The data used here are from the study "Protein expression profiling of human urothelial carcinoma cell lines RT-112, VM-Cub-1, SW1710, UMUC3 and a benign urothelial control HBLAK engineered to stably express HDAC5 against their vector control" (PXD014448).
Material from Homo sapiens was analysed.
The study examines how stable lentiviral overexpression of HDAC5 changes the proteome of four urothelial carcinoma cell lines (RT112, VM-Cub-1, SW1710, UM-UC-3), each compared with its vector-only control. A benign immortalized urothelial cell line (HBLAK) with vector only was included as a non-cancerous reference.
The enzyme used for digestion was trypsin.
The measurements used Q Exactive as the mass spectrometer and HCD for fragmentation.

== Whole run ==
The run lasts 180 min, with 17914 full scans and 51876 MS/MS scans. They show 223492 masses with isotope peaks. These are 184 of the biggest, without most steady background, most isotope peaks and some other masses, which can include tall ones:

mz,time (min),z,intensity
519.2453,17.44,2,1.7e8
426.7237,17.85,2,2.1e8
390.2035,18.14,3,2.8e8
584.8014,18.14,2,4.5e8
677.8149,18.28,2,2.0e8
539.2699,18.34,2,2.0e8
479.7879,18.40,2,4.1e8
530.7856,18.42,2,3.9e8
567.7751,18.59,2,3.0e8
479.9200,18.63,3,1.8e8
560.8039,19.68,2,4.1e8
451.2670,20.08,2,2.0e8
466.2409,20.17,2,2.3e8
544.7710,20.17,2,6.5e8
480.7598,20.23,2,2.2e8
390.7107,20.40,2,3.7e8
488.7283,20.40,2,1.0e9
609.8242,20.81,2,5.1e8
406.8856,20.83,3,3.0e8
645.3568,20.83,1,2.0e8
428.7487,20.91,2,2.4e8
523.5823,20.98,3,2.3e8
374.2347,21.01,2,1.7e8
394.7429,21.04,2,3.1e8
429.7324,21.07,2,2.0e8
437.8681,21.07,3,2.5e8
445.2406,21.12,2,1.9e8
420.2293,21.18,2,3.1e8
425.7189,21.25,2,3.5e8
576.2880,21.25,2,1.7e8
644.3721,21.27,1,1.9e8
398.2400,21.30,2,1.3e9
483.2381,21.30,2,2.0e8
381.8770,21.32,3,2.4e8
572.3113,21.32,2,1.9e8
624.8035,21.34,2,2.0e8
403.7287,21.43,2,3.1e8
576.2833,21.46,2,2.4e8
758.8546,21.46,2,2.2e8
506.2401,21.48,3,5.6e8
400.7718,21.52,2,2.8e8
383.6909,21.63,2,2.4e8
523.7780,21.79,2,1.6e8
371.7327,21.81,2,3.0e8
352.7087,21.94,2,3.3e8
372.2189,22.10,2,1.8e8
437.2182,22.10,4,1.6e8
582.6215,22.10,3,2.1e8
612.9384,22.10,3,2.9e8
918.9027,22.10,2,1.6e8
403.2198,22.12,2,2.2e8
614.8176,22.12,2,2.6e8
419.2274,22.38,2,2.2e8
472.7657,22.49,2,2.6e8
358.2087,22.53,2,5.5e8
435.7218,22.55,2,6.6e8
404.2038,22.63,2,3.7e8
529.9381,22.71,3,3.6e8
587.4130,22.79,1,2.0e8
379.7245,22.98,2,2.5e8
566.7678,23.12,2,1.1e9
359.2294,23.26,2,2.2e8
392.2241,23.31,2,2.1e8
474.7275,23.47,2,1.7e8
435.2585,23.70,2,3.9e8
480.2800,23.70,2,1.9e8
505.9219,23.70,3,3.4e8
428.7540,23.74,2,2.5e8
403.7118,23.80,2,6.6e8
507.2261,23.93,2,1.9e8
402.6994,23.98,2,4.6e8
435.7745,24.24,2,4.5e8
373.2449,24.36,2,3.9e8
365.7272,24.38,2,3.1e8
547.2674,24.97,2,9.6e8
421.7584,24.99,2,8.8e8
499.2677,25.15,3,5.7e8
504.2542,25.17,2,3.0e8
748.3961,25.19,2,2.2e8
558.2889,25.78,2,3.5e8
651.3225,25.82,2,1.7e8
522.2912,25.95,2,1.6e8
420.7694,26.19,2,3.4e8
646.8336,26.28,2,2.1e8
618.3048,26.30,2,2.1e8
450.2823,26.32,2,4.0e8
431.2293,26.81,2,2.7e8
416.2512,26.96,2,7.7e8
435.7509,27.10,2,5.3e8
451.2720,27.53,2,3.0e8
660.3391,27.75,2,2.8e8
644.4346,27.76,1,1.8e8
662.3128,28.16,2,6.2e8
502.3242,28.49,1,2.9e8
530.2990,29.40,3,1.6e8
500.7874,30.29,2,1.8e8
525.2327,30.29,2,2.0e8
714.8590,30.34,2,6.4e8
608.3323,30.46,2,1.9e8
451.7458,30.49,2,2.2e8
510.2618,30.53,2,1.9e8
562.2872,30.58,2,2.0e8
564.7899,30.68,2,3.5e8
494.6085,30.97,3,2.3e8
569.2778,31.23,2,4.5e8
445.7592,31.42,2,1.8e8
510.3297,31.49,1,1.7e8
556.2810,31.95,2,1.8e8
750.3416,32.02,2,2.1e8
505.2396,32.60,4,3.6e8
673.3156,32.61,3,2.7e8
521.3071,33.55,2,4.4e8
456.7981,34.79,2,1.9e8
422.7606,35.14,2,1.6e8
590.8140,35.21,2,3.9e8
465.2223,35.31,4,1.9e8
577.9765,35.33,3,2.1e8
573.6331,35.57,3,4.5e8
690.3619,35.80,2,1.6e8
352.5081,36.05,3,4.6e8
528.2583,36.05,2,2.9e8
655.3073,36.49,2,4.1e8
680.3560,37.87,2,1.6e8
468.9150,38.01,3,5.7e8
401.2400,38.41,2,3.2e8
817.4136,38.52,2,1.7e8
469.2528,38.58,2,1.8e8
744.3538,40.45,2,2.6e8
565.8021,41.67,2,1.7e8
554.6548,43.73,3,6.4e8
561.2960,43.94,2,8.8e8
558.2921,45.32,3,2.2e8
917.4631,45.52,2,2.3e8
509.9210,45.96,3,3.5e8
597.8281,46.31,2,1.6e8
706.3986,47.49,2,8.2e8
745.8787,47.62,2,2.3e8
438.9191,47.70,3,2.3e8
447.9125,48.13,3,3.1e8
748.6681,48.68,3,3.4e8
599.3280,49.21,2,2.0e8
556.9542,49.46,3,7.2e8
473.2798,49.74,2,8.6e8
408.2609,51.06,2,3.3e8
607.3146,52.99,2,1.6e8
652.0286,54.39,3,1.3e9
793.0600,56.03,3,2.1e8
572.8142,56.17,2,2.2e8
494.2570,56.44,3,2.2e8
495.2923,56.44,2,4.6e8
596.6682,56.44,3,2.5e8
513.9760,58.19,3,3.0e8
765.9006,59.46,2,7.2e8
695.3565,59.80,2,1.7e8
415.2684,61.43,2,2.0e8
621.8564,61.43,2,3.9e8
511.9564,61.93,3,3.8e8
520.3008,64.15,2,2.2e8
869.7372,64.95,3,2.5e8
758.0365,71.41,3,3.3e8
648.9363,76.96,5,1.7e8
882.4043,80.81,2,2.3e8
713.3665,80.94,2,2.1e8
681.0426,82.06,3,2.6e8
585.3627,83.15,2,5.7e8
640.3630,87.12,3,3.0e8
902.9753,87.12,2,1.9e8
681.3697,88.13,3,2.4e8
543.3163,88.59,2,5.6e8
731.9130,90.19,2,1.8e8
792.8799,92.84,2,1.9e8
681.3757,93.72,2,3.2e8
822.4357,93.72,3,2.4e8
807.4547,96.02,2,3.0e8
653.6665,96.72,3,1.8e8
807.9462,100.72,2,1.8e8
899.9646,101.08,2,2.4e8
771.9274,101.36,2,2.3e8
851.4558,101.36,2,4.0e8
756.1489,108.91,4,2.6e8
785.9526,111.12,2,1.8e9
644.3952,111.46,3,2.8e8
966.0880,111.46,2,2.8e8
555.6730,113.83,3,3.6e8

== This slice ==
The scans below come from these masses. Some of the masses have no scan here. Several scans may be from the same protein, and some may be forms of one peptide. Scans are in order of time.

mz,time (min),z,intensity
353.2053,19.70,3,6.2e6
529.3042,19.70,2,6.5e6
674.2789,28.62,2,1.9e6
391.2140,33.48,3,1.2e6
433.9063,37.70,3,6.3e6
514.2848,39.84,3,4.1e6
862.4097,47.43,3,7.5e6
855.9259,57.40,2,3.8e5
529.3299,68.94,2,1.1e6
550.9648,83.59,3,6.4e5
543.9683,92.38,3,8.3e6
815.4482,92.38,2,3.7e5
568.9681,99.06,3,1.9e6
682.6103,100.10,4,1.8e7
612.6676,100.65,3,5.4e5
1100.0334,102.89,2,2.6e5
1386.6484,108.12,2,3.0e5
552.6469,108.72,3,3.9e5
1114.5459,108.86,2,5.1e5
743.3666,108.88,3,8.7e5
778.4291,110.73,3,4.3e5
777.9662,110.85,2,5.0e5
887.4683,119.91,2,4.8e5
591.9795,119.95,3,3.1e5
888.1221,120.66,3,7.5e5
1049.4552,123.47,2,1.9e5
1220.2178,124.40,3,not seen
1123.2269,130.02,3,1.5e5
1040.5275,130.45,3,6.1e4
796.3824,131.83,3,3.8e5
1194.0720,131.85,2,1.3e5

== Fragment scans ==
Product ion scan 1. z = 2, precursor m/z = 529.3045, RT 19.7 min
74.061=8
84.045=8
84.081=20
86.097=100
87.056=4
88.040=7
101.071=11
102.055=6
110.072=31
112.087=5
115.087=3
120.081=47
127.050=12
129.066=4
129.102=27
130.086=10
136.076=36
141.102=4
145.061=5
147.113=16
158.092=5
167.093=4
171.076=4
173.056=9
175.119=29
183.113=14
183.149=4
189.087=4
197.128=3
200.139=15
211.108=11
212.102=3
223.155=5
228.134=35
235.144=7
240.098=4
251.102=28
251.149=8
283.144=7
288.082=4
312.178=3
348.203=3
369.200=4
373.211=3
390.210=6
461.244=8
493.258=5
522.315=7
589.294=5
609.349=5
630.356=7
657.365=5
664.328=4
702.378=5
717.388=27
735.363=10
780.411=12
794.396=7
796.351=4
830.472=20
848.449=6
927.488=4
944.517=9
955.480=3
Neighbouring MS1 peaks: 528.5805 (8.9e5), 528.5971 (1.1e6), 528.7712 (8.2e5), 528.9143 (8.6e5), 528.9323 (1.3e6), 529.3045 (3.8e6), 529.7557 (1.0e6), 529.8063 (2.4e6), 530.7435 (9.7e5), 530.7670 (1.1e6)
Peaks accounted for:
86.097,imm(L/I)
228.134,b2
717.388,y6
129.102,y1-H2O
84.081,imm(K-NH3)
830.472,y7
147.113,y1
200.139,a2
211.108,b2-NH3
130.086,y1-NH3
944.517,y8
74.061,imm(T)
84.045,imm(E-H2O)
630.356,y5
102.055,imm(E)
112.087,imm(R-NH3)
87.056,imm(N)
927.488,y8-NH3
373.211,y3
Peptide candidates: {"LNLSTRPEK": "high"}
Source protein: Threonine--tRNA ligase 1, cytoplasmic (TARS1, P26639)

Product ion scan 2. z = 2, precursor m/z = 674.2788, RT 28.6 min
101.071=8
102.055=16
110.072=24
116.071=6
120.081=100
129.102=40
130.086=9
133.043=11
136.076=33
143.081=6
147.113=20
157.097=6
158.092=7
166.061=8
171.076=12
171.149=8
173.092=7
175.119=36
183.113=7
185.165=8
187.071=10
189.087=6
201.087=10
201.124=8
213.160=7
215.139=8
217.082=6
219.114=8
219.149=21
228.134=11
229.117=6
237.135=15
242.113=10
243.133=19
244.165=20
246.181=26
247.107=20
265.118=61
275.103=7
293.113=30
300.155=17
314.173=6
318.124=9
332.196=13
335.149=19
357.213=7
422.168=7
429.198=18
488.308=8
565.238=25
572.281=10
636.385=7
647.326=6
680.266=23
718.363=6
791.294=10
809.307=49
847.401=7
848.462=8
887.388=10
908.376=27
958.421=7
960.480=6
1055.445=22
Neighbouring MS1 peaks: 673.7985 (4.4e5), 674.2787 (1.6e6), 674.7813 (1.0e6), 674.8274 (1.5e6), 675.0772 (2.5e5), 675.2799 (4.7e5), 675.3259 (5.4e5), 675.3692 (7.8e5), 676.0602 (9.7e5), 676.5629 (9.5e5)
Peaks accounted for:
120.081,imm(F)
265.118,a2
809.307,y6
175.119,y1
136.076,imm(Y)
293.113,b2
908.376,y7
565.238,y4
680.266,y5
1055.445,y8
335.149,y2
102.055,a1
133.043,imm(C(cam))
791.294,y6-H2O
318.124,y2-NH3
201.124,int(VE-CO)
275.103,b2-H2O
422.168,b3-H2O
158.092,y1-NH3
217.082,int(DT)
189.087,int(DT-CO)
229.117,int(VE)
Peptide candidates: {"EYFVEDTEC[Carbamidomethyl]R": "high"}
Source protein: Prolyl 3-hydroxylase 2 (P3H2, Q8IVL5)

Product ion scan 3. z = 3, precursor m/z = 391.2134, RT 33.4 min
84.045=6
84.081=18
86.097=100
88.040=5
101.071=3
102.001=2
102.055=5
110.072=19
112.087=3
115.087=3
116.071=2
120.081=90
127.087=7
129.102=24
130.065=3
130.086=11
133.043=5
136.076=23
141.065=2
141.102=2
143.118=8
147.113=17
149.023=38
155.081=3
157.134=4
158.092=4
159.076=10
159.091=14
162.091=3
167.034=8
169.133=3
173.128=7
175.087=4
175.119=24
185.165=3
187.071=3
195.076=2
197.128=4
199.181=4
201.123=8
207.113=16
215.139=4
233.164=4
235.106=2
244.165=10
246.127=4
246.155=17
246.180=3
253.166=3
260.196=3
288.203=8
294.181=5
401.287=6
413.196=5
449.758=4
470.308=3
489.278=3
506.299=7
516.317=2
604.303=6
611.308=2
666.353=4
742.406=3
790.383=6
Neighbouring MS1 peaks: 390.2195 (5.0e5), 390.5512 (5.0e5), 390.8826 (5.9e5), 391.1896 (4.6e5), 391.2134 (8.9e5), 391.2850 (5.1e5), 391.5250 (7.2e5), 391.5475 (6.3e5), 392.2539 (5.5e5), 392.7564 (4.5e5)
Peaks accounted for:
86.097,imm(L/I)
175.119,y1
288.203,y2
506.299,y8 2+
401.287,y3
84.045,imm(E-H2O)
102.055,imm(E)
133.043,a1
88.040,imm(D)
413.196,b3-NH3
449.758,y7 2+
158.092,y1-NH3
246.127,a2
742.406,y6
112.087,imm(R-NH3)
516.317,y4
Peptide candidates: {"C[Carbamidomethyl]LRPEDILR": "high"}
Source protein: DNA-directed RNA polymerase I subunit RPA1 (POLR1A, O95602)

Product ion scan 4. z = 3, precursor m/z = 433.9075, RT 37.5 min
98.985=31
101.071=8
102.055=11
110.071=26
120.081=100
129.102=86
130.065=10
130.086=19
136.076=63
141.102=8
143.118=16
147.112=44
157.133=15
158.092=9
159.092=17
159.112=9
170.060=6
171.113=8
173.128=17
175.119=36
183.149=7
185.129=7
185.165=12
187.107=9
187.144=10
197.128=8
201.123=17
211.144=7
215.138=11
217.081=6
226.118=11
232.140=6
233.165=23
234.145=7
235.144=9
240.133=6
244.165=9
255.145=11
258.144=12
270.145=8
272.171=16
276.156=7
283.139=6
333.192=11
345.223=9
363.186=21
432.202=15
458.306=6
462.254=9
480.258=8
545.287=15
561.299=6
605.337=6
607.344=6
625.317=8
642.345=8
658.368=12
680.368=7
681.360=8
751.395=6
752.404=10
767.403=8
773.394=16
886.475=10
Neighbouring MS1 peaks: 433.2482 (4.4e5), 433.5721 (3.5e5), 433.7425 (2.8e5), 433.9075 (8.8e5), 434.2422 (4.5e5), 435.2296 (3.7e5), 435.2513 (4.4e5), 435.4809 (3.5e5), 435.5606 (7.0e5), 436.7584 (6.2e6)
Peaks accounted for:
175.119,y1
272.171,y2
143.118,a2
773.394,y6
432.202,y3
545.287,y4
258.144,a3
658.368,y5
255.145,y2-NH3
886.475,y7
158.092,y1-NH3
171.113,b2
642.345,b6
625.317,b6-NH3
Peptide candidates: {"IGDKLDIIC[Carbamidomethyl]PR": "high"}
Source protein: Ephrin-B1 (EFNB1, P98172)

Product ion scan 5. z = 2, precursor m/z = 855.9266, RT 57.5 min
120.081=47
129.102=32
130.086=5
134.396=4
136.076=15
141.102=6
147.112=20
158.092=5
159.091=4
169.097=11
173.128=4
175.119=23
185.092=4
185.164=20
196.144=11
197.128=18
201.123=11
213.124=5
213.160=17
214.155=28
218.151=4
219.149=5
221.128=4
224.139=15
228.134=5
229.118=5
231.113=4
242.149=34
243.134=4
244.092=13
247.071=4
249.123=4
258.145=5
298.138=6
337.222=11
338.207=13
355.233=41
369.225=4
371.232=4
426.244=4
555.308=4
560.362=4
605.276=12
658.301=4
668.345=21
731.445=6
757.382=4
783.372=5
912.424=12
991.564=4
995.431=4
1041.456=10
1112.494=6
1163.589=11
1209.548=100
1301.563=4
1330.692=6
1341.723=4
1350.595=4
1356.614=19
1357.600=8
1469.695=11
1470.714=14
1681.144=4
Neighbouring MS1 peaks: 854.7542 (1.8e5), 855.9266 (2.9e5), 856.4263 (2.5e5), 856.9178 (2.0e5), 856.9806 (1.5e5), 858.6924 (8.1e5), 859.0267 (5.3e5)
Peaks accounted for:
1209.548,y12
120.081,imm(F)
355.233,b3
242.149,b2
214.155,a2
175.119,y1
668.345,y7
1356.614,y13
224.139,b2-H2O
338.207,b3-NH3
605.276,y12 2+
337.222,b3-H2O
169.097,int(PA)
1469.695,y14
1041.456,y10
1112.494,y11
298.138,int(PAE)
141.102,int(PA-CO)
158.092,y1-NH3
783.372,y8
426.244,y4
369.225,y3
Peptide candidates: {"QLLFPAEEDNGAGPPR": "high"}
Source protein: Rho guanine nucleotide exchange factor 1 (ARHGEF1, Q92888)

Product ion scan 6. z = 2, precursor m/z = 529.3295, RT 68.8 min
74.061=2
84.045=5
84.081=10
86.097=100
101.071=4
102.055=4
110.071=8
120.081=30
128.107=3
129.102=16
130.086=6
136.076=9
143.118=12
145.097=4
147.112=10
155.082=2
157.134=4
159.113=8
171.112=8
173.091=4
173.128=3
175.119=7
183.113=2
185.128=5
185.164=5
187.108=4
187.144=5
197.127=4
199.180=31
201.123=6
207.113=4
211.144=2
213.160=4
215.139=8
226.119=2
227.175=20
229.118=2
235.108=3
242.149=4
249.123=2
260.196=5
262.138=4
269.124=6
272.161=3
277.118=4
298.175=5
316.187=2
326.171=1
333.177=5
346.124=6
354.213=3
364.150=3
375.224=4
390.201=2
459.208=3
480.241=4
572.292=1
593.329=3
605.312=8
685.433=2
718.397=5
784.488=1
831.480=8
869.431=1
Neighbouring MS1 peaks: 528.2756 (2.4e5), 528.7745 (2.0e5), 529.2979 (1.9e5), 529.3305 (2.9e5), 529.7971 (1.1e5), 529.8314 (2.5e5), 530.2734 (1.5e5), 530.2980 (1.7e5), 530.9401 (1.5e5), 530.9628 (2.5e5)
Peaks accounted for:
86.097,imm(L/I)
199.180,a2
227.175,b2
129.102,y1-H2O
147.112,y1
84.081,imm(K-NH3)
831.480,y7
215.139,int(IT)
605.312,y5
130.086,y1-NH3
346.124,int(TED)
201.123,int(DL-CO)
187.144,int(IT-CO)
260.196,y2
84.045,imm(E-H2O)
718.397,y6
197.127,int(IT-H2O)
102.055,imm(E)
375.224,y3
459.208,int(ITED)
74.061,imm(T)
229.118,int(DL)
Peptide candidates: {"ILLITEDLK": "high"}
Source protein: Peptidyl-prolyl cis-trans isomerase D (PPID, Q08752)

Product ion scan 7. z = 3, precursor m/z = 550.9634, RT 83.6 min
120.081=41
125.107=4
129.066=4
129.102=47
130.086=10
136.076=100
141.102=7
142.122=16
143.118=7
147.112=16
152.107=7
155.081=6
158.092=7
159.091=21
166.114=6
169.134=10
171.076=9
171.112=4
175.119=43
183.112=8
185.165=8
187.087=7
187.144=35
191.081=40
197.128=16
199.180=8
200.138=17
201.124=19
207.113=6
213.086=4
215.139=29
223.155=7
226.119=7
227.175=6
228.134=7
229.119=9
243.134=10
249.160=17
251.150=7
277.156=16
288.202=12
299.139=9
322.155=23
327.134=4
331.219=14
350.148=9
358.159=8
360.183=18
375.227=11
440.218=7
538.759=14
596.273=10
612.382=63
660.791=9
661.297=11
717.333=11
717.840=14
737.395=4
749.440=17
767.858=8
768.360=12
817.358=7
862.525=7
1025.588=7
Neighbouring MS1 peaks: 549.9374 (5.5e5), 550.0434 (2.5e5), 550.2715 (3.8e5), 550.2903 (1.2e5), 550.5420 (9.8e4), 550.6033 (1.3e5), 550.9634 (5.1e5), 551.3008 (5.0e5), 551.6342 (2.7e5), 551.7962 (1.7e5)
Peaks accounted for:
136.076,imm(Y)
612.382,y5
175.119,y1
322.155,a2
159.091,imm(W)
749.440,y6
375.227,y6 2+
350.148,b2
1025.588,y8
862.525,y7
440.218,int(LYY)
158.092,y1-NH3
Peptide candidates: {"YWLYYLHPVLQR": "high"}
Source protein: Beta-1,4-galactosyltransferase 1 (B4GALT1, P15291)

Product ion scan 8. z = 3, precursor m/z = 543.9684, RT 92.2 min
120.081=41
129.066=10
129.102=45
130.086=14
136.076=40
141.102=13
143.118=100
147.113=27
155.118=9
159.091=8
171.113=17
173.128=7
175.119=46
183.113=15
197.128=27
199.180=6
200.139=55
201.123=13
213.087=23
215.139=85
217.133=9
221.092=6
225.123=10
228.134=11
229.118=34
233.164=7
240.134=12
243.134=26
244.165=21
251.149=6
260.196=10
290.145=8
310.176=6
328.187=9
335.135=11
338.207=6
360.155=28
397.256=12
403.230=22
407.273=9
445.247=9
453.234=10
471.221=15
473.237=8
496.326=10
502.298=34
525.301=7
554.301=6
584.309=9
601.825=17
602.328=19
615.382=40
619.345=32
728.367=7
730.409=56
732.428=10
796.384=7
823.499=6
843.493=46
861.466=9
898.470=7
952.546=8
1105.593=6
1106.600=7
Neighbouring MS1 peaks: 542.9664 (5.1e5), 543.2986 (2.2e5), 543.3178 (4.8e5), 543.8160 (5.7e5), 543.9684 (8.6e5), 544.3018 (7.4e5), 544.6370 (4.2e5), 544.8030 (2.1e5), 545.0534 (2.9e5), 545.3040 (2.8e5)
Peaks accounted for:
143.118,a2
129.102,y1-H2O
120.081,imm(F)
619.345,y5
360.155,int(PDF)
147.113,y1
602.328,y10 2+ M+1
171.113,b2
601.825,y10 2+
471.221,int(PPFE)
130.086,y1-NH3
732.428,y6
260.196,y2
584.309,int(PPFEL)
861.466,y7
473.237,int(LPDF)
898.470,b8
525.301,b5
1106.600,y9 M+1
310.176,y5 2+
1105.593,y9
Peptide candidates: {"GIEKPPFELPDFIK": "high"}
Source protein: Splicing factor 3B subunit 2 (SF3B2, Q13435)

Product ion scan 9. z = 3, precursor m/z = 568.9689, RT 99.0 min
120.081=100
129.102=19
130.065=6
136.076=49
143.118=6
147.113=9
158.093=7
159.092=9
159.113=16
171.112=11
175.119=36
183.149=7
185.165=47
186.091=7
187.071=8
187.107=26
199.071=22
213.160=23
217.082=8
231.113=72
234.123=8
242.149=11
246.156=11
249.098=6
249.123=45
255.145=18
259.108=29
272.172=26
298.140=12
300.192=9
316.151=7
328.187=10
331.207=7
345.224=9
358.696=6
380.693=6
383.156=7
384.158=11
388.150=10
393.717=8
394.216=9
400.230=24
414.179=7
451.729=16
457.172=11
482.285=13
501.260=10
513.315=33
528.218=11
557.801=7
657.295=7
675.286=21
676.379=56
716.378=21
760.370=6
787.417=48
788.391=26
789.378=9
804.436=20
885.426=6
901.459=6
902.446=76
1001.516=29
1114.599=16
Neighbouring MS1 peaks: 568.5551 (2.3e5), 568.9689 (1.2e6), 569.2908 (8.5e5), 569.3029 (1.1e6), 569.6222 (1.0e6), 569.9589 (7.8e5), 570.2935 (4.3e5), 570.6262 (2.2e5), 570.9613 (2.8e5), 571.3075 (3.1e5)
Peaks accounted for:
120.081,imm(F)
676.379,y5
136.076,imm(Y)
787.417,y6-NH3
175.119,y1
513.315,y4
272.172,y2
400.230,y3
675.286,b5
804.436,y6
255.145,y2-NH3
528.218,b4
234.123,a2
158.093,y1-NH3
414.179,int(FEH)
901.459,b7
Peptide candidates: {"NFEHFLLQYLQPR": "high"}
Source protein: Mitochondrial tRNA-specific 2-thiouridylase 1 (TRMU, O75648)

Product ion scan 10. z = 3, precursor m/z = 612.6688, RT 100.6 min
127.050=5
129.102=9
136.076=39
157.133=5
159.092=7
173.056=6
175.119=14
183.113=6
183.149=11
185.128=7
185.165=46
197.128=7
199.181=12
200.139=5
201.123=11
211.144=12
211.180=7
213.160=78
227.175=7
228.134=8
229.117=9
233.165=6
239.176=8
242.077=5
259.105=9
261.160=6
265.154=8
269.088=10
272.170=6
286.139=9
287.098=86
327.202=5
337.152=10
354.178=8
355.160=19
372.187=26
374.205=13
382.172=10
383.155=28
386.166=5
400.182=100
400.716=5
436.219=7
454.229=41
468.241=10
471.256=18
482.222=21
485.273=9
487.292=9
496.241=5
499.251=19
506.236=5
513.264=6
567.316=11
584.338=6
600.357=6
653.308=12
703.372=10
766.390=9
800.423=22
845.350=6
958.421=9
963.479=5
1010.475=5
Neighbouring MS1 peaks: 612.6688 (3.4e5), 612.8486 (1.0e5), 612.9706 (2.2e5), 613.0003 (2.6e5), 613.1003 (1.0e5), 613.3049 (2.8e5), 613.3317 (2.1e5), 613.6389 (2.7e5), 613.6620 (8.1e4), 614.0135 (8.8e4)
Peaks accounted for:
136.076,imm(Y)
800.423,y7
175.119,y1
703.372,y6
963.479,y8
400.716,y7 2+
Peptide candidates: {"SSVPLYLIYPSVENVR": "fairly high"}
Source protein: Tyrosyl-DNA phosphodiesterase 1 (TDP1, Q9NUW8)

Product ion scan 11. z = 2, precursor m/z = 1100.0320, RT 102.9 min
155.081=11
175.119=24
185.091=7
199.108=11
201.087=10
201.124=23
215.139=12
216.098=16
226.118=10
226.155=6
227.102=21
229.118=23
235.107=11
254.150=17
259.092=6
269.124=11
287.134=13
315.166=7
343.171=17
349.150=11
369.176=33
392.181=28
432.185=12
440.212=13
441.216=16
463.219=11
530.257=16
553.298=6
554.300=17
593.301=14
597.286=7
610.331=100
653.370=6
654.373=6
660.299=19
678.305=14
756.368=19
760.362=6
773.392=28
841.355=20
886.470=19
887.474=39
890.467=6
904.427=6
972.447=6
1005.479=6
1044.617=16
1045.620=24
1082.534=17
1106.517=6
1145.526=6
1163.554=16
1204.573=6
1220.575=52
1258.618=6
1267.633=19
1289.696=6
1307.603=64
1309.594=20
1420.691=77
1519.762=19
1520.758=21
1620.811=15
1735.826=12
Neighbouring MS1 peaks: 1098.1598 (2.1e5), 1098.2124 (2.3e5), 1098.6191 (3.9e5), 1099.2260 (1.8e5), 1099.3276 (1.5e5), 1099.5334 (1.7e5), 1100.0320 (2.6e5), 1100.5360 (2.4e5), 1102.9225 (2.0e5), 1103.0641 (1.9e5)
Peaks accounted for:
610.331,y6
773.392,y7
392.181,b3
175.119,y1
229.118,b2
201.124,a2
1309.594,y13
756.368,y7-NH3
660.299,b6-H2O
343.171,y3
678.305,b6
593.301,y6-NH3
287.134,int(ANT)
463.219,b4
349.150,int(YAN)
269.124,int(ANT-H2O)
315.166,int(NTV)
890.467,b8
904.427,y18 2+
Peptide candidates: {"DLYANTVLSGGSTM[Oxidation]YPGIAD[Dehydrated]R": "low"}
Source protein: Beta-actin-like protein 2 (ACTBL2, Q562R1), if the peptide is right

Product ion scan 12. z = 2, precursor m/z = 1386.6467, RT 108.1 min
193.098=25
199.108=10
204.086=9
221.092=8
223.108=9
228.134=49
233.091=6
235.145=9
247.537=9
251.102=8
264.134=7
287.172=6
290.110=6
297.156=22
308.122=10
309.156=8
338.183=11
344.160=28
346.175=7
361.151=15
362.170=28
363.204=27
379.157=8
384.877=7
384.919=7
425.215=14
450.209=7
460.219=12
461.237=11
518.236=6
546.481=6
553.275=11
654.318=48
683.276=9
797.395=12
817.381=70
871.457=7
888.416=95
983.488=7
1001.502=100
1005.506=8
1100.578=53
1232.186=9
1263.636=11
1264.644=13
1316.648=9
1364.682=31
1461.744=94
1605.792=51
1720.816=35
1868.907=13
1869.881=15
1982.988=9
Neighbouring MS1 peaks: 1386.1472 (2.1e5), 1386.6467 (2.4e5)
Peaks accounted for: none made
Peptide candidates: unknown

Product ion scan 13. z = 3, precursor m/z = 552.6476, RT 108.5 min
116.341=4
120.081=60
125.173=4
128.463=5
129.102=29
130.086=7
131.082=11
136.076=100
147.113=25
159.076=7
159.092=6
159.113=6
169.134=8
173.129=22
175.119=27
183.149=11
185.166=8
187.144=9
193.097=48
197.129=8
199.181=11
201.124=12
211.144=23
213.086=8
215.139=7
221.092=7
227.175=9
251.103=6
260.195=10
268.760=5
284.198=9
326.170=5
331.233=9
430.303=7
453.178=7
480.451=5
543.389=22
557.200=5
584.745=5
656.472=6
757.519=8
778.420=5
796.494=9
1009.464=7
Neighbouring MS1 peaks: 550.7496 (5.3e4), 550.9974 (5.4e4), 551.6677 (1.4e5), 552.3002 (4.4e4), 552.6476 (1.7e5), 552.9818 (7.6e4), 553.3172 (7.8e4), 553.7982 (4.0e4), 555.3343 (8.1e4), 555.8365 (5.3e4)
Peaks accounted for:
136.076,imm(Y)
193.097,a2
129.102,y1-H2O
147.113,y1
543.389,y5
173.129,int(TV-CO)
201.124,int(TV)
199.181,int(LL-CO)
260.195,y2
227.175,int(LL)
187.144,int(TL-CO)
331.233,y3
284.198,int(LVA)
757.519,y7
197.129,int(TL-H2O)
430.303,y4
215.139,int(TL)
453.178,b4-H2O
221.092,b2
130.086,y1-NH3
251.103,int(YS)
656.472,y6
Peptide candidates: {"GYYSVETVTLLVALK": "high"}
Source protein: Serine/threonine-protein phosphatase 2A catalytic subunit alpha isoform (PPP2CA, P67775) (or a close relative)

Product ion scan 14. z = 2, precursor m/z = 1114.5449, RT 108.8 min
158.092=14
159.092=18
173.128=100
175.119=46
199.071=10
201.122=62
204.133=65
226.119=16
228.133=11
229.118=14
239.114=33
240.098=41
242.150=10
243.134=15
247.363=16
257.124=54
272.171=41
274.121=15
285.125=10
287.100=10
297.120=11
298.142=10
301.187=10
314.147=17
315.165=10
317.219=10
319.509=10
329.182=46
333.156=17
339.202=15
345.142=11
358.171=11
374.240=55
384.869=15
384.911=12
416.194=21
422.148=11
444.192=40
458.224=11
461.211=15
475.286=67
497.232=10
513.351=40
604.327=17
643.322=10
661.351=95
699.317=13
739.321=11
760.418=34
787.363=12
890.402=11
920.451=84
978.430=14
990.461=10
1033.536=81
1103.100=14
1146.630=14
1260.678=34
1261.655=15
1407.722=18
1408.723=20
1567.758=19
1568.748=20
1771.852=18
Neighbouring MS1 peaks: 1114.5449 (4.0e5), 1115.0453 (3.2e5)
Peaks accounted for:
173.128,a2
661.351,y7
920.451,y9
1033.536,y10
475.286,y5
204.133,y2
201.122,b2
374.240,y4
257.124,int(QQ)
329.182,b3
760.418,y8
1260.678,y12
1408.723,y13 M+1
1567.758,b13
1771.852,y16
1407.722,y13
333.156,int(QGF)
314.147,int(QQG)
604.327,y6
461.211,int(QQGF)
274.121,int(LC[Carbamidomethyl])
1146.630,y11
422.148,int(C[Carbamidomethyl]FN)
345.142,int(GETG)
228.133,int(NI)
497.232,b5-NH3
643.322,b6-H2O
317.219,y3
242.150,int(IQ)
301.187,a3
Peptide candidates: {"SIQQGFC[Carbamidomethyl]FNILC[Carbamidomethyl]VGETGIGK": "high"}
Source protein: Septin-10 (SEPTIN10, Q9P0V9)

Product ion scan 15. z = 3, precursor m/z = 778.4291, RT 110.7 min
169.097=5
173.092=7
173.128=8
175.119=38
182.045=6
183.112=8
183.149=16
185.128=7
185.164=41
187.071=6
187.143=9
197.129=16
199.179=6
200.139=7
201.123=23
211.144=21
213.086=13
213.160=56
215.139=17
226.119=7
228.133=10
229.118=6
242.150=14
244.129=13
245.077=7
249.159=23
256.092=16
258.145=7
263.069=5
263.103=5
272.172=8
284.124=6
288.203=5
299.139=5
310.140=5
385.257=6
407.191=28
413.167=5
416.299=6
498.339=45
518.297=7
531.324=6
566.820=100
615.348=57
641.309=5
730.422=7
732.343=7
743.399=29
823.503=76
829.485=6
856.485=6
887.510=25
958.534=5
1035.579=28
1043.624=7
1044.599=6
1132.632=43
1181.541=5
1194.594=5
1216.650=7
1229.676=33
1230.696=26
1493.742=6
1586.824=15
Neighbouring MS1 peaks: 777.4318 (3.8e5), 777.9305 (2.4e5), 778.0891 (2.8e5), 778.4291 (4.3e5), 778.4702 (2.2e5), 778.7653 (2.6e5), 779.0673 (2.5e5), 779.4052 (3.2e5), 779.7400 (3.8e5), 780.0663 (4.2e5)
Peaks accounted for:
566.820,y10 2+
823.503,y7
615.348,y11 2+
213.160,int(LV)
498.339,y4
1132.632,y10
185.164,int(LV-CO)
175.119,y1
1229.676,y11
1035.579,y9
407.191,int(PPPD)
201.123,int(LD-CO)
211.144,int(LP)
183.149,int(LP-CO)
213.086,int(PD)
245.077,b2-H2O
518.297,y9 2+
385.257,y3
229.118,int(LD)
288.203,y2
310.140,int(PPD)
Peptide candidates: {"MMETERLVLPPPDPLDLPLR selected as M+1": "fairly high"}
Source protein: Superkiller complex protein 2 (SKIC2, Q15477)

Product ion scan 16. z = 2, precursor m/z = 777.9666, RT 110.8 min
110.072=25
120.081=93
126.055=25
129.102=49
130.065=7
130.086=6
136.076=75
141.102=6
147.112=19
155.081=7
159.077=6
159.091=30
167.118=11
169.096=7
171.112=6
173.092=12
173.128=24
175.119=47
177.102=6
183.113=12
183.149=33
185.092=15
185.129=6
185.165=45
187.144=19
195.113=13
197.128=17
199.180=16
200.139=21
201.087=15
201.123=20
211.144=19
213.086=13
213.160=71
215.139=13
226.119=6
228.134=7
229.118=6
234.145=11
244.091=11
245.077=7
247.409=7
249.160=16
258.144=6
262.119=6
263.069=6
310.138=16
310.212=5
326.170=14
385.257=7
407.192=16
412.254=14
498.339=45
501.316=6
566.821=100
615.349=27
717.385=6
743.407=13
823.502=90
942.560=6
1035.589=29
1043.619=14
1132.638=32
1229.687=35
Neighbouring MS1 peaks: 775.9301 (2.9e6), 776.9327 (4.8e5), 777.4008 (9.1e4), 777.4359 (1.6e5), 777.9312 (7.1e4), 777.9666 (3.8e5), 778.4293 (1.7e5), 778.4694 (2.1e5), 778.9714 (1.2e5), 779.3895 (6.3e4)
Peaks accounted for:
566.821,y10 2+
823.502,y7
213.160,b2
175.119,y1
498.339,y4
185.165,a2
1229.687,y11
183.149,int(LP-CO)
1132.638,y10
1035.589,y9
615.349,y11 2+
201.123,int(LD-CO)
211.144,int(LP)
310.138,int(PPD)
407.192,int(PPPD)
185.092,int(PD-CO)
412.254,y7 2+
326.170,int(DPL)
213.086,int(PD)
195.113,int(PP)
167.118,int(PP-CO)
385.257,y3
229.118,int(LD)
942.560,b9
310.212,int(VLP)
Peptide candidates: {"LVLPPPDPLDLPLR": "high"}
Source protein: Superkiller complex protein 2 (SKIC2, Q15477)

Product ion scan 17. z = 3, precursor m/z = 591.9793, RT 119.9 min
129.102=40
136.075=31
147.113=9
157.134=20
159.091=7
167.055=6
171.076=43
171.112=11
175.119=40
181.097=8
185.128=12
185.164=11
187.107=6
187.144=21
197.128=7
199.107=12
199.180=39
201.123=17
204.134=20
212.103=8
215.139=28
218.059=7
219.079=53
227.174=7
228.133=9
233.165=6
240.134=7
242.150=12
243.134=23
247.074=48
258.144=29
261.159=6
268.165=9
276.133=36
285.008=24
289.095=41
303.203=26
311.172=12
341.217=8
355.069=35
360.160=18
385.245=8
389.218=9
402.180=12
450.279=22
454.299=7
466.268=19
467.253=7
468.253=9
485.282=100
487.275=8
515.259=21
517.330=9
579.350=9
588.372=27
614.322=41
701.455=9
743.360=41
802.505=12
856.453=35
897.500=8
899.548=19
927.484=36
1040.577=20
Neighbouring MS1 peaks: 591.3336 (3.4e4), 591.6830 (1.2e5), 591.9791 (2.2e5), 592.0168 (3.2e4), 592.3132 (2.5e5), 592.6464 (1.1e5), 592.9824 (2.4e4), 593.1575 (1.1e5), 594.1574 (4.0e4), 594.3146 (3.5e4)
Peaks accounted for:
485.282,y4
219.079,a2
247.074,b2
743.360,y6
614.322,y5
175.119,y1
927.484,y8
856.453,y7
1040.577,y9
360.160,b3
311.172,int(PNV)
389.218,int(LFQ)
468.253,y4-NH3
341.217,int(QVL)
Peptide candidates: {"DMLFQVLALEEPNVR": "high"}
Source protein: Sepiapterin reductase (SPR, P35270)

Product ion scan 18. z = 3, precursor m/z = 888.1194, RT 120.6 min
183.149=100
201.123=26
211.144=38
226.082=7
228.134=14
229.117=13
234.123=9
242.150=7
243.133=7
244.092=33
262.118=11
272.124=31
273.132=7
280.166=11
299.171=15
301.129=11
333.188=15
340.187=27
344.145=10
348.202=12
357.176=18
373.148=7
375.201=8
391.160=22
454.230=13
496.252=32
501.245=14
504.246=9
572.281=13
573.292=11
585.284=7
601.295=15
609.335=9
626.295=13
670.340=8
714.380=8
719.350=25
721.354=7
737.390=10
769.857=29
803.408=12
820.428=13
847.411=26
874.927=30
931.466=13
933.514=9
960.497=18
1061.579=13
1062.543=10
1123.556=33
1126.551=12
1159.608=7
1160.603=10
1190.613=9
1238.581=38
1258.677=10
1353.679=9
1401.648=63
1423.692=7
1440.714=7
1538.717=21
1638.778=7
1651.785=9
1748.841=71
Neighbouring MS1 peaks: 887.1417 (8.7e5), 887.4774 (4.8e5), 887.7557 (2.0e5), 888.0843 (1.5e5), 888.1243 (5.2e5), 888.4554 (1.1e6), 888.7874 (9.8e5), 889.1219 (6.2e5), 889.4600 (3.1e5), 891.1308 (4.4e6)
Peaks accounted for:
1748.841,y13
1401.648,y10
1238.581,y9
1123.556,y8
874.927,y13 2+
769.857,y11 2+
340.187,int(PIE)
847.411,y6
201.123,b2
719.350,y5
391.160,int(ENF)
1538.717,y11
357.176,int(IEN)
960.497,y7
601.295,int(PIENF)
501.245,y3
572.281,y4
931.466,y14 2+
454.230,int(PIEN)
626.295,int(PLHYD)
348.202,int(PLH)
1126.551,y17 2+
280.166,b3-H2O
504.246,int(IENF)
1651.785,y12
375.201,int(NFL)
714.380,int(PIENFL)
373.148,int(ENF-H2O)
Peptide candidates: {"LSPIENFLPLHYDYLQFAYYR": "high"}
Source protein: Prolyl 3-hydroxylase 2 (P3H2, Q8IVL5)

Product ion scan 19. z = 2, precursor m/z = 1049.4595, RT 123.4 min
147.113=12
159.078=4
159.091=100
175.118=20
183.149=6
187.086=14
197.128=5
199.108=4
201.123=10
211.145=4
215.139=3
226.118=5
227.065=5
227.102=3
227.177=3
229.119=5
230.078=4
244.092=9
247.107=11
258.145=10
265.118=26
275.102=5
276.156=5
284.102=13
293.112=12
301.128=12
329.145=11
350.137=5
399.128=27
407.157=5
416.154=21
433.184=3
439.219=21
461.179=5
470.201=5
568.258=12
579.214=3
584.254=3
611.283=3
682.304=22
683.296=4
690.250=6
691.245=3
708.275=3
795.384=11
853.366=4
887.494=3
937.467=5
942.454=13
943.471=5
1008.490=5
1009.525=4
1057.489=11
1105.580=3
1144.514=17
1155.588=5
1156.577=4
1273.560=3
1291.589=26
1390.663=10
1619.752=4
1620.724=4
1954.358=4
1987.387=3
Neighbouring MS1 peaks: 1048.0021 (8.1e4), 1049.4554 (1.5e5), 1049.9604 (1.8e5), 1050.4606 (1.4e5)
Peaks accounted for:
159.091,imm(W)
1291.589,y10
265.118,a2
682.304,y5
416.154,int(WND)
439.219,y3
1144.514,y9
942.454,y7
293.112,b2
147.113,y1
568.258,y4
301.128,int(WN)
1057.489,y8
795.384,y6
329.145,int(NDV)
1390.663,y11
258.145,y2-H2O
244.092,int(NE)
690.250,b5-H2O
275.102,b2-H2O
461.179,b3-H2O
350.137,int(FSD)
276.156,y2
407.157,int(NEY)
230.078,int(ND)
1619.752,y13
691.245,b5-NH3
708.275,b5
1273.560,y10-H2O
Peptide candidates: {"EYWNDVFSDFLNEYEK": "high"}
Source protein: Mitochondrial tRNA-specific 2-thiouridylase 1 (TRMU, O75648)

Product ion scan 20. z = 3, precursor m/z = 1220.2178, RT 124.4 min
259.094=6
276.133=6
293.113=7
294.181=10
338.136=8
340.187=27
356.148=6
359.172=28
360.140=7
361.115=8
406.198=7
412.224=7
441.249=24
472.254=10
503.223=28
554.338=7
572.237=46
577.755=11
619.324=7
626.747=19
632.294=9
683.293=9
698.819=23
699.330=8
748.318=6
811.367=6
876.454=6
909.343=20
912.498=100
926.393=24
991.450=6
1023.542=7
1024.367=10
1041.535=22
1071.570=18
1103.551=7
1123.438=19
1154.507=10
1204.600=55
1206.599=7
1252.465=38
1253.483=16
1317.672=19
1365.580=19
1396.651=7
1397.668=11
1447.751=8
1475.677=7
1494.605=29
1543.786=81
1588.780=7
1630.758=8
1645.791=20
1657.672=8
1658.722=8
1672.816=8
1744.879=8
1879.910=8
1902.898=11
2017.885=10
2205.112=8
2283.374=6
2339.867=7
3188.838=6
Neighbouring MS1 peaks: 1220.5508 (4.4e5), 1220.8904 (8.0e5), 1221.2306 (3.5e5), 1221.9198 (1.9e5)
Peaks accounted for:
912.498,y7
1543.786,y12
1204.600,y9
572.237,b6-H3PO4
1252.465,b12
1494.605,b14
359.172,int(PNF)
503.223,b5
340.187,int(PEI)
441.249,y3
926.393,b10-H3PO4
698.819,b14-H3PO4 2+
1041.535,y8
909.343,b9
626.747,b12 2+
1123.438,b11
1365.580,b13
1317.672,y10
577.755,b12-H3PO4 2+
1902.898,y15
472.254,int(PNFI)
294.181,y2
2017.885,b19-H3PO4
1024.367,b10
1154.507,b12-H3PO4
632.294,int(PEIYE)
683.293,b13 2+
1630.758,y28-H3PO4 2+
1657.672,b15
1672.816,y13
406.198,int(IEY)
1023.542,y8-H2O
360.140,int(TEE)
554.338,y4
1396.651,b14-H3PO4
619.324,int(PNFIF)
293.113,int(EY)
811.367,b9-H3PO4
259.094,int(EE)
Peptide candidates: {"SRGSDS[Phospho]PAADVEIEYVTEEPEIYEPNFIFFK": "fairly high"}
Source protein: Splicing factor 3B subunit 2 (SF3B2, Q13435)

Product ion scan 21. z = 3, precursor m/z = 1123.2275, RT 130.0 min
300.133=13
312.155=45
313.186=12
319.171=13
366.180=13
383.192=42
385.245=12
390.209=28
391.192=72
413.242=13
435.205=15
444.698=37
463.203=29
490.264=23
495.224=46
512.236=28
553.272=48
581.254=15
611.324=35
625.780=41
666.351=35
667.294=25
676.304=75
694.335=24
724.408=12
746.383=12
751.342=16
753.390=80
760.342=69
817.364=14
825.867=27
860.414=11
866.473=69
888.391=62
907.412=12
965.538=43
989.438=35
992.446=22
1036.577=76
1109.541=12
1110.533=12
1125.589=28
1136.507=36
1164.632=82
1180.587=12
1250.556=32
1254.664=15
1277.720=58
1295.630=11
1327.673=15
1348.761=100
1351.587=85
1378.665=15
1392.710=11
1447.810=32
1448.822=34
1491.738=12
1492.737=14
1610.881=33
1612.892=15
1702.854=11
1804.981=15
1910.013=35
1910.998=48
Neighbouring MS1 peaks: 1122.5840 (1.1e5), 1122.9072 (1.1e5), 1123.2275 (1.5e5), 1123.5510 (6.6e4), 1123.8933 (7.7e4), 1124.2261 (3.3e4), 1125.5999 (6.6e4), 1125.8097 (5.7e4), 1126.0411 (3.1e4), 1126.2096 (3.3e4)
Peaks accounted for:
1348.761,y13
1164.632,y11
753.390,y7
1036.577,y10
866.473,y8
1277.720,y12
553.272,y5
495.224,int(FEAF)
965.538,y9
666.351,y6
1910.013,y18
1448.822,y14 M+1
1610.881,y15
1447.810,y14
390.209,y4
319.171,y3
366.180,b6-H2O 2+
313.186,int(AIQ)
724.408,y14 2+
Peptide candidates: {"KMTQIM[Oxidation]FEAFNTPAMYVAIQAVLSLYASGR": "low", "KM[Oxidation]TQIMFEAFNTPAMYVAIQAVLSLYASGR": "very low", "KMTQIMFEAFNTPAM[Oxidation]YVAIQAVLSLYASGR": "very low"}
These differ only in where the modification sits.
Source protein: Beta-actin-like protein 2 (ACTBL2, Q562R1)

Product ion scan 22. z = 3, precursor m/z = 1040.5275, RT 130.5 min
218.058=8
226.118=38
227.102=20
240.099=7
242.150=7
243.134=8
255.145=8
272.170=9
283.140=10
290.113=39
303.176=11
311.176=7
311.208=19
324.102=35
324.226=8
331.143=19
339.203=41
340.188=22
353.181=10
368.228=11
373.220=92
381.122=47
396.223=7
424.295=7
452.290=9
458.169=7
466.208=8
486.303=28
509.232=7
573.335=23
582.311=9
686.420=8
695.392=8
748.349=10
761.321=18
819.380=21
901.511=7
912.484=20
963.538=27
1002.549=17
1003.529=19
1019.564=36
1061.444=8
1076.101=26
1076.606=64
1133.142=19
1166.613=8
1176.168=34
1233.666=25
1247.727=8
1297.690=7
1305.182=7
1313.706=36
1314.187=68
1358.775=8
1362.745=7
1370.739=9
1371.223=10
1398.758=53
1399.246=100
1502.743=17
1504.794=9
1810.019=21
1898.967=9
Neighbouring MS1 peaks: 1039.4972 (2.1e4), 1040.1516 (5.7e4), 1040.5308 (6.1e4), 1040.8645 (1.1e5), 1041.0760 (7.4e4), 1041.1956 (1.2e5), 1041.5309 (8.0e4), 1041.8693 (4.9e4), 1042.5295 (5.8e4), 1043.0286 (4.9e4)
Peaks accounted for:
1076.606,y10
1398.758,y25 2+
381.122,b3
1019.564,y18 2+
1313.706,y23 2+
324.102,b2
1176.168,y21 2+
963.538,y9
1076.101,y19 2+
1233.666,y22 2+
912.484,y16 2+
331.143,int(C[Carbamidomethyl]GL)
272.170,y2
1504.794,y14
255.145,y2-NH3
1305.182,y23-NH3 2+
242.150,int(AGL)
Peptide candidates: {"YC[Carbamidomethyl]GLC[Carbamidomethyl]DSIITIYREEGILGFFAGLVPR": "fairly high"}
Source protein: Mitochondrial carrier homolog 2 (MTCH2, Q9Y6C9)

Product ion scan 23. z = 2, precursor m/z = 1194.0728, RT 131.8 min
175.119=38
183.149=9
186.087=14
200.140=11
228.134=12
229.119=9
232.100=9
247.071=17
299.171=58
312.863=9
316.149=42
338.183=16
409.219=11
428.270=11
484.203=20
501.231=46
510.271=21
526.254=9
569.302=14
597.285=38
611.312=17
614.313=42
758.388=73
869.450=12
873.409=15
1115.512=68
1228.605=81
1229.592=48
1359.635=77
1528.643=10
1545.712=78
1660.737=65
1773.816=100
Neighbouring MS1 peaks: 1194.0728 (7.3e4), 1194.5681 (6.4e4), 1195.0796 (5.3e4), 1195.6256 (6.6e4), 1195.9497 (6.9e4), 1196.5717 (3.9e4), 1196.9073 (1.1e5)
Peaks accounted for:
1773.816,y14
1228.605,y10
1545.712,y12
1359.635,y11
758.388,y6
1115.512,y9
1660.737,y13
299.171,int(IAN)
501.231,b5
614.313,b6
316.149,b3
597.285,b6-NH3
175.119,y1
510.271,y4
484.203,b5-NH3
611.312,y5
338.183,y2
873.409,y7
186.087,int(AN)
228.134,int(NI)
200.140,int(NI-CO)
409.219,y3
229.119,int(DI)
Peptide candidates: {"SDIANILDWMLNQDFTTAYR": "high"}
Source protein: Replication factor C subunit 5 (RFC5, P40937)

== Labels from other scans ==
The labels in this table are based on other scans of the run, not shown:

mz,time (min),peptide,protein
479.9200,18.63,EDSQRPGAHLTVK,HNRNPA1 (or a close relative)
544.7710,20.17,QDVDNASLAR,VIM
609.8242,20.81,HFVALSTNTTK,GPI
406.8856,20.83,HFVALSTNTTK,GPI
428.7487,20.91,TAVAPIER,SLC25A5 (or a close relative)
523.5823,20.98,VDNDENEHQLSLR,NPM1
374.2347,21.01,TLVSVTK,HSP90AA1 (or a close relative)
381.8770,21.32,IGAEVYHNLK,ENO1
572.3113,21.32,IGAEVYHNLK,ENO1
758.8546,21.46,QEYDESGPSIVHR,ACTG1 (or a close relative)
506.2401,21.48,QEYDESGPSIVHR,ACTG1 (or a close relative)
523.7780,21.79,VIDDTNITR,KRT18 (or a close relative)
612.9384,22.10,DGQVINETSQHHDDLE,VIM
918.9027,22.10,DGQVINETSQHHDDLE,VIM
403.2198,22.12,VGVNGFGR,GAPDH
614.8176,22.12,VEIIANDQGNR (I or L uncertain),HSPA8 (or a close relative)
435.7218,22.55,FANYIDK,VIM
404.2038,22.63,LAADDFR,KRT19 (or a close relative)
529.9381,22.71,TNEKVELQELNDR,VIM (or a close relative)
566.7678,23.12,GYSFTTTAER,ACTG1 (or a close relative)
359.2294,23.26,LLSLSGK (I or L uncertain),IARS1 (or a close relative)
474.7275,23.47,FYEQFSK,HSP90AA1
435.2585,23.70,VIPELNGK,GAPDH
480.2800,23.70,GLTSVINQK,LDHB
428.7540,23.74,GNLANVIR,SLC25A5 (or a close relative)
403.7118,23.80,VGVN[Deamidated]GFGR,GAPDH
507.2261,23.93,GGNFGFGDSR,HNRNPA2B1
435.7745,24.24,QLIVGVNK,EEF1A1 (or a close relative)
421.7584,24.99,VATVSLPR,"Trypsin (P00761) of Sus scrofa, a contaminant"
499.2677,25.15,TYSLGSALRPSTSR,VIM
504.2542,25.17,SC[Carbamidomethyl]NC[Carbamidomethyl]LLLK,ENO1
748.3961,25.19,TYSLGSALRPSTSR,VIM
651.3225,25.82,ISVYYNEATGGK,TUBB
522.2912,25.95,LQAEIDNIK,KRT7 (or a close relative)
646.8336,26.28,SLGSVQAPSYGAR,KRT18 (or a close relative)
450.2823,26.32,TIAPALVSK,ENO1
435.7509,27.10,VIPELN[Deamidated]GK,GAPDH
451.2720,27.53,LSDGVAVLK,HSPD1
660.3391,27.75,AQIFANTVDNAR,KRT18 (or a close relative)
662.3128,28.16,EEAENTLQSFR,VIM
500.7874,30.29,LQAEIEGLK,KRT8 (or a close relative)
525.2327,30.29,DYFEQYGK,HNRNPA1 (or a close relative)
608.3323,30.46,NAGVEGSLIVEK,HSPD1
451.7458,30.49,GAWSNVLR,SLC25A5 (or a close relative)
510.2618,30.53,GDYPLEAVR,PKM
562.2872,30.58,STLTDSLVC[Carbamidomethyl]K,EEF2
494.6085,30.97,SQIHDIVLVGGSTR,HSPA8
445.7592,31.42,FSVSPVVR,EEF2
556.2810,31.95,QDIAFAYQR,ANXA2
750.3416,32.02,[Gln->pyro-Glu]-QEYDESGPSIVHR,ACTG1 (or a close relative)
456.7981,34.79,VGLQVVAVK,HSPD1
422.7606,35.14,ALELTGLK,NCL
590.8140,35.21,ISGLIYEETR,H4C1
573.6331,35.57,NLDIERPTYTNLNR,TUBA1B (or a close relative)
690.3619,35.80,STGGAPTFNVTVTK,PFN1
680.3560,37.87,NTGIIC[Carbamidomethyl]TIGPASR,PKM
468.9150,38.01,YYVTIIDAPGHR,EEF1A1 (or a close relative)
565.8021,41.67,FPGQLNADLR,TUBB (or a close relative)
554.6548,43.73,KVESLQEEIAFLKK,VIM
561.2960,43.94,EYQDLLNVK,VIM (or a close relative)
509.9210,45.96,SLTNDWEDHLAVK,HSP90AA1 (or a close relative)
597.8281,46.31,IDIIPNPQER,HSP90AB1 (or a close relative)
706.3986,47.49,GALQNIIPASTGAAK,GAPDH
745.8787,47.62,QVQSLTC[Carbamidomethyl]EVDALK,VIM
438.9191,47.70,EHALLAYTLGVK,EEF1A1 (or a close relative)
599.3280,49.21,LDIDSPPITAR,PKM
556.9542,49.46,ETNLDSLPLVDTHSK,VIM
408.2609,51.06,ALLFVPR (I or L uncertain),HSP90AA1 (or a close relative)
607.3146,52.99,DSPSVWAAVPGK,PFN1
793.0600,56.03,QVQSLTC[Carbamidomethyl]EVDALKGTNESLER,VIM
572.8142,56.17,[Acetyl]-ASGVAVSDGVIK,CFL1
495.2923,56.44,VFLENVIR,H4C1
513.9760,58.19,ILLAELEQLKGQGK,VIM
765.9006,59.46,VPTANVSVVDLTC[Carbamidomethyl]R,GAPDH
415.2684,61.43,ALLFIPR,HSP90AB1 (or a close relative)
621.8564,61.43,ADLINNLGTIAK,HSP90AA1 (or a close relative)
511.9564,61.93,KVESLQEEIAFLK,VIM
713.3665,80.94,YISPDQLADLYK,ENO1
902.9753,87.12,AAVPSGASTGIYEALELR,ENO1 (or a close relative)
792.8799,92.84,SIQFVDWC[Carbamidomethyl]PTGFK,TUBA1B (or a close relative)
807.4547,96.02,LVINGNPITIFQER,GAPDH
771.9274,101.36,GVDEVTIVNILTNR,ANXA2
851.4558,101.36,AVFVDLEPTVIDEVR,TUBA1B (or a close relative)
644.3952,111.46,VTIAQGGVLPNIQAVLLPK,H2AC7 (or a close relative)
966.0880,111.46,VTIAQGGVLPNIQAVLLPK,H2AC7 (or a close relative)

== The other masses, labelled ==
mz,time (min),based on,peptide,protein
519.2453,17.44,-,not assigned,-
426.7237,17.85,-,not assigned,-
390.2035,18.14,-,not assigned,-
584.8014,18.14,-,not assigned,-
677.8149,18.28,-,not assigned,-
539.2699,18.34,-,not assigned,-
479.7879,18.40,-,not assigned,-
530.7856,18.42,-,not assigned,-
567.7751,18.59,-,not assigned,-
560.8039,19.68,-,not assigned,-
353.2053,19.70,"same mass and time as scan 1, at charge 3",LNLSTRPEK,TARS1
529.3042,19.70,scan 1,LNLSTRPEK,TARS1
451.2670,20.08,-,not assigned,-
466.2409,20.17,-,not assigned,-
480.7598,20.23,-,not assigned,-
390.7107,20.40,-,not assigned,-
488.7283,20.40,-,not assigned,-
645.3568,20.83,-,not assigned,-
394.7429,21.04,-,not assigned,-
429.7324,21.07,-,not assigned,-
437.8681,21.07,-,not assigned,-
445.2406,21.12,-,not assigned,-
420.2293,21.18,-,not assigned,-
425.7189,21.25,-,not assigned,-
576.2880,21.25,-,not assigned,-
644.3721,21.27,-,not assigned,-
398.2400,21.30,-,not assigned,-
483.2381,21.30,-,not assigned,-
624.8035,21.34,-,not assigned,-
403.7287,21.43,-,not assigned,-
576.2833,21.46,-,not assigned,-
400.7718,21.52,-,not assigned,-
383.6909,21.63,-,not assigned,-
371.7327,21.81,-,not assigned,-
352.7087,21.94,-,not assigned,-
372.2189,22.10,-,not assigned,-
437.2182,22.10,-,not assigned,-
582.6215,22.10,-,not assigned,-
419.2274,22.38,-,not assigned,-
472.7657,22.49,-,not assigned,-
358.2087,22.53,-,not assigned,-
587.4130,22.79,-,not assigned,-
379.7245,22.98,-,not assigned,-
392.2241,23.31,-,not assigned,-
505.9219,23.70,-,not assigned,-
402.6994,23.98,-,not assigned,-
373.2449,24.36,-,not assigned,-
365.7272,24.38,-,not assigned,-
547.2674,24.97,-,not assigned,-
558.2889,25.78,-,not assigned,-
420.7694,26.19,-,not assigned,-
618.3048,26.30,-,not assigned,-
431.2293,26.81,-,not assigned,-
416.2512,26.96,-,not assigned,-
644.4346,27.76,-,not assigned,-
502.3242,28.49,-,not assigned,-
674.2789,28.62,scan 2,EYFVEDTEC[Carbamidomethyl]R,P3H2
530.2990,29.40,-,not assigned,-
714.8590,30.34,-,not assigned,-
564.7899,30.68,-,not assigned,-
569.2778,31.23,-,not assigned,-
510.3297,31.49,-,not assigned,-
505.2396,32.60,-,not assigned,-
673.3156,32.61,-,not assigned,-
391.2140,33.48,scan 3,C[Carbamidomethyl]LRPEDILR,POLR1A
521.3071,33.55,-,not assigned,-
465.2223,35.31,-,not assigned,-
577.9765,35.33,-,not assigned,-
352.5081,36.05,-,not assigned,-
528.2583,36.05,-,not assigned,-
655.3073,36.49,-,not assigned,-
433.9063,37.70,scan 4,IGDKLDIIC[Carbamidomethyl]PR,EFNB1
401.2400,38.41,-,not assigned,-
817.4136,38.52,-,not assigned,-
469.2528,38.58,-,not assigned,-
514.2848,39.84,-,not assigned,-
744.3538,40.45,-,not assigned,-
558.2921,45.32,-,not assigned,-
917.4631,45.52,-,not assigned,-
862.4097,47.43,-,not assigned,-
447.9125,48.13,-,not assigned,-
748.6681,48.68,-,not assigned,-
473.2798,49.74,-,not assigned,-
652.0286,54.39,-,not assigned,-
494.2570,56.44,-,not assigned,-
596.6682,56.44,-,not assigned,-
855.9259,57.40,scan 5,QLLFPAEEDNGAGPPR,ARHGEF1
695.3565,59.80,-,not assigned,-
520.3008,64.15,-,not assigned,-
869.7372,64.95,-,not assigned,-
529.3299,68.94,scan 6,ILLITEDLK,PPID
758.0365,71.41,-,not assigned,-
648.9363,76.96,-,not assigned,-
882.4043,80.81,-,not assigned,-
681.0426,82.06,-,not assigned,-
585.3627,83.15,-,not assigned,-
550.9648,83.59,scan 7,YWLYYLHPVLQR,B4GALT1
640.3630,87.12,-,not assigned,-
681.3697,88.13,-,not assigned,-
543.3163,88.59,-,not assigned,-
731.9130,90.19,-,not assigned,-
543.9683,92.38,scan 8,GIEKPPFELPDFIK,SF3B2
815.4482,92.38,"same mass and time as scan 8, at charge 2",GIEKPPFELPDFIK,SF3B2
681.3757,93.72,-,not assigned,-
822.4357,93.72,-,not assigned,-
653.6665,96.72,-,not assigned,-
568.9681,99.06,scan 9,NFEHFLLQYLQPR,TRMU
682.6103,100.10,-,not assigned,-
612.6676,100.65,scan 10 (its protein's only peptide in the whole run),SSVPLYLIYPSVENVR,TDP1 (rests on one peptide)
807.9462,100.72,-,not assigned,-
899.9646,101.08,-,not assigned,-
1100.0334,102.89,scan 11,DLYANTVLSGGSTM[Oxidation]YPGIAD[Dehydrated]R (only a guess),"ACTBL2, if the peptide is right"
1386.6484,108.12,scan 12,not assigned,-
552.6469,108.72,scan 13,GYYSVETVTLLVALK,PPP2CA (or a close relative)
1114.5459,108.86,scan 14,SIQQGFC[Carbamidomethyl]FNILC[Carbamidomethyl]VGETGIGK,SEPTIN10
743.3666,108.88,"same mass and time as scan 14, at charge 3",SIQQGFC[Carbamidomethyl]FNILC[Carbamidomethyl]VGETGIGK,SEPTIN10
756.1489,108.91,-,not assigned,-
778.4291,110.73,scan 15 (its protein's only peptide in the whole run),MMETERLVLPPPDPLDLPLR selected as M+1,SKIC2 (rests on one peptide)
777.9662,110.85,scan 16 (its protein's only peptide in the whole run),LVLPPPDPLDLPLR,SKIC2 (rests on one peptide)
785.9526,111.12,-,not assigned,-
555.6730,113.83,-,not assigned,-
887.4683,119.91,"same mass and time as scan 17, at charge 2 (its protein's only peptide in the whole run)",DMLFQVLALEEPNVR,SPR (rests on one peptide)
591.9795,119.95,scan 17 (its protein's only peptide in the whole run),DMLFQVLALEEPNVR,SPR (rests on one peptide)
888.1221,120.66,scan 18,LSPIENFLPLHYDYLQFAYYR,P3H2
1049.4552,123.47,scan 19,EYWNDVFSDFLNEYEK,TRMU
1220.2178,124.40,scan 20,SRGSDS[Phospho]PAADVEIEYVTEEPEIYEPNFIFFK,SF3B2
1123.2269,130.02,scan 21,KMTQIM[Oxidation]FEAFNTPAMYVAIQAVLSLYASGR (site uncertain),ACTBL2
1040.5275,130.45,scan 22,YC[Carbamidomethyl]GLC[Carbamidomethyl]DSIITIYREEGILGFFAGLVPR,MTCH2
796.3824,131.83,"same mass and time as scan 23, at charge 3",SDIANILDWMLNQDFTTAYR,RFC5
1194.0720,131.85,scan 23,SDIANILDWMLNQDFTTAYR,RFC5

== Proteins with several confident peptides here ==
- Scans 2 and 18: 2 peptides of Prolyl 3-hydroxylase 2 (P3H2, Q8IVL5). These scans cover residues 239-248 and 298-318 of its 708 residues.
- Scans 8 and 20: 2 peptides of Splicing factor 3B subunit 2 (SF3B2, Q13435). These scans cover residues 357-387 and 516-529 of its 895 residues.
- Scans 9 and 19: 2 peptides of Mitochondrial tRNA-specific 2-thiouridylase 1 (TRMU, O75648). These scans cover residues 76-91 and 228-240 of its 421 residues.
- Scans 15 and 16: 2 peptides of Superkiller complex protein 2 (SKIC2, Q15477). These scans cover residues 1-20 of its 1246 residues.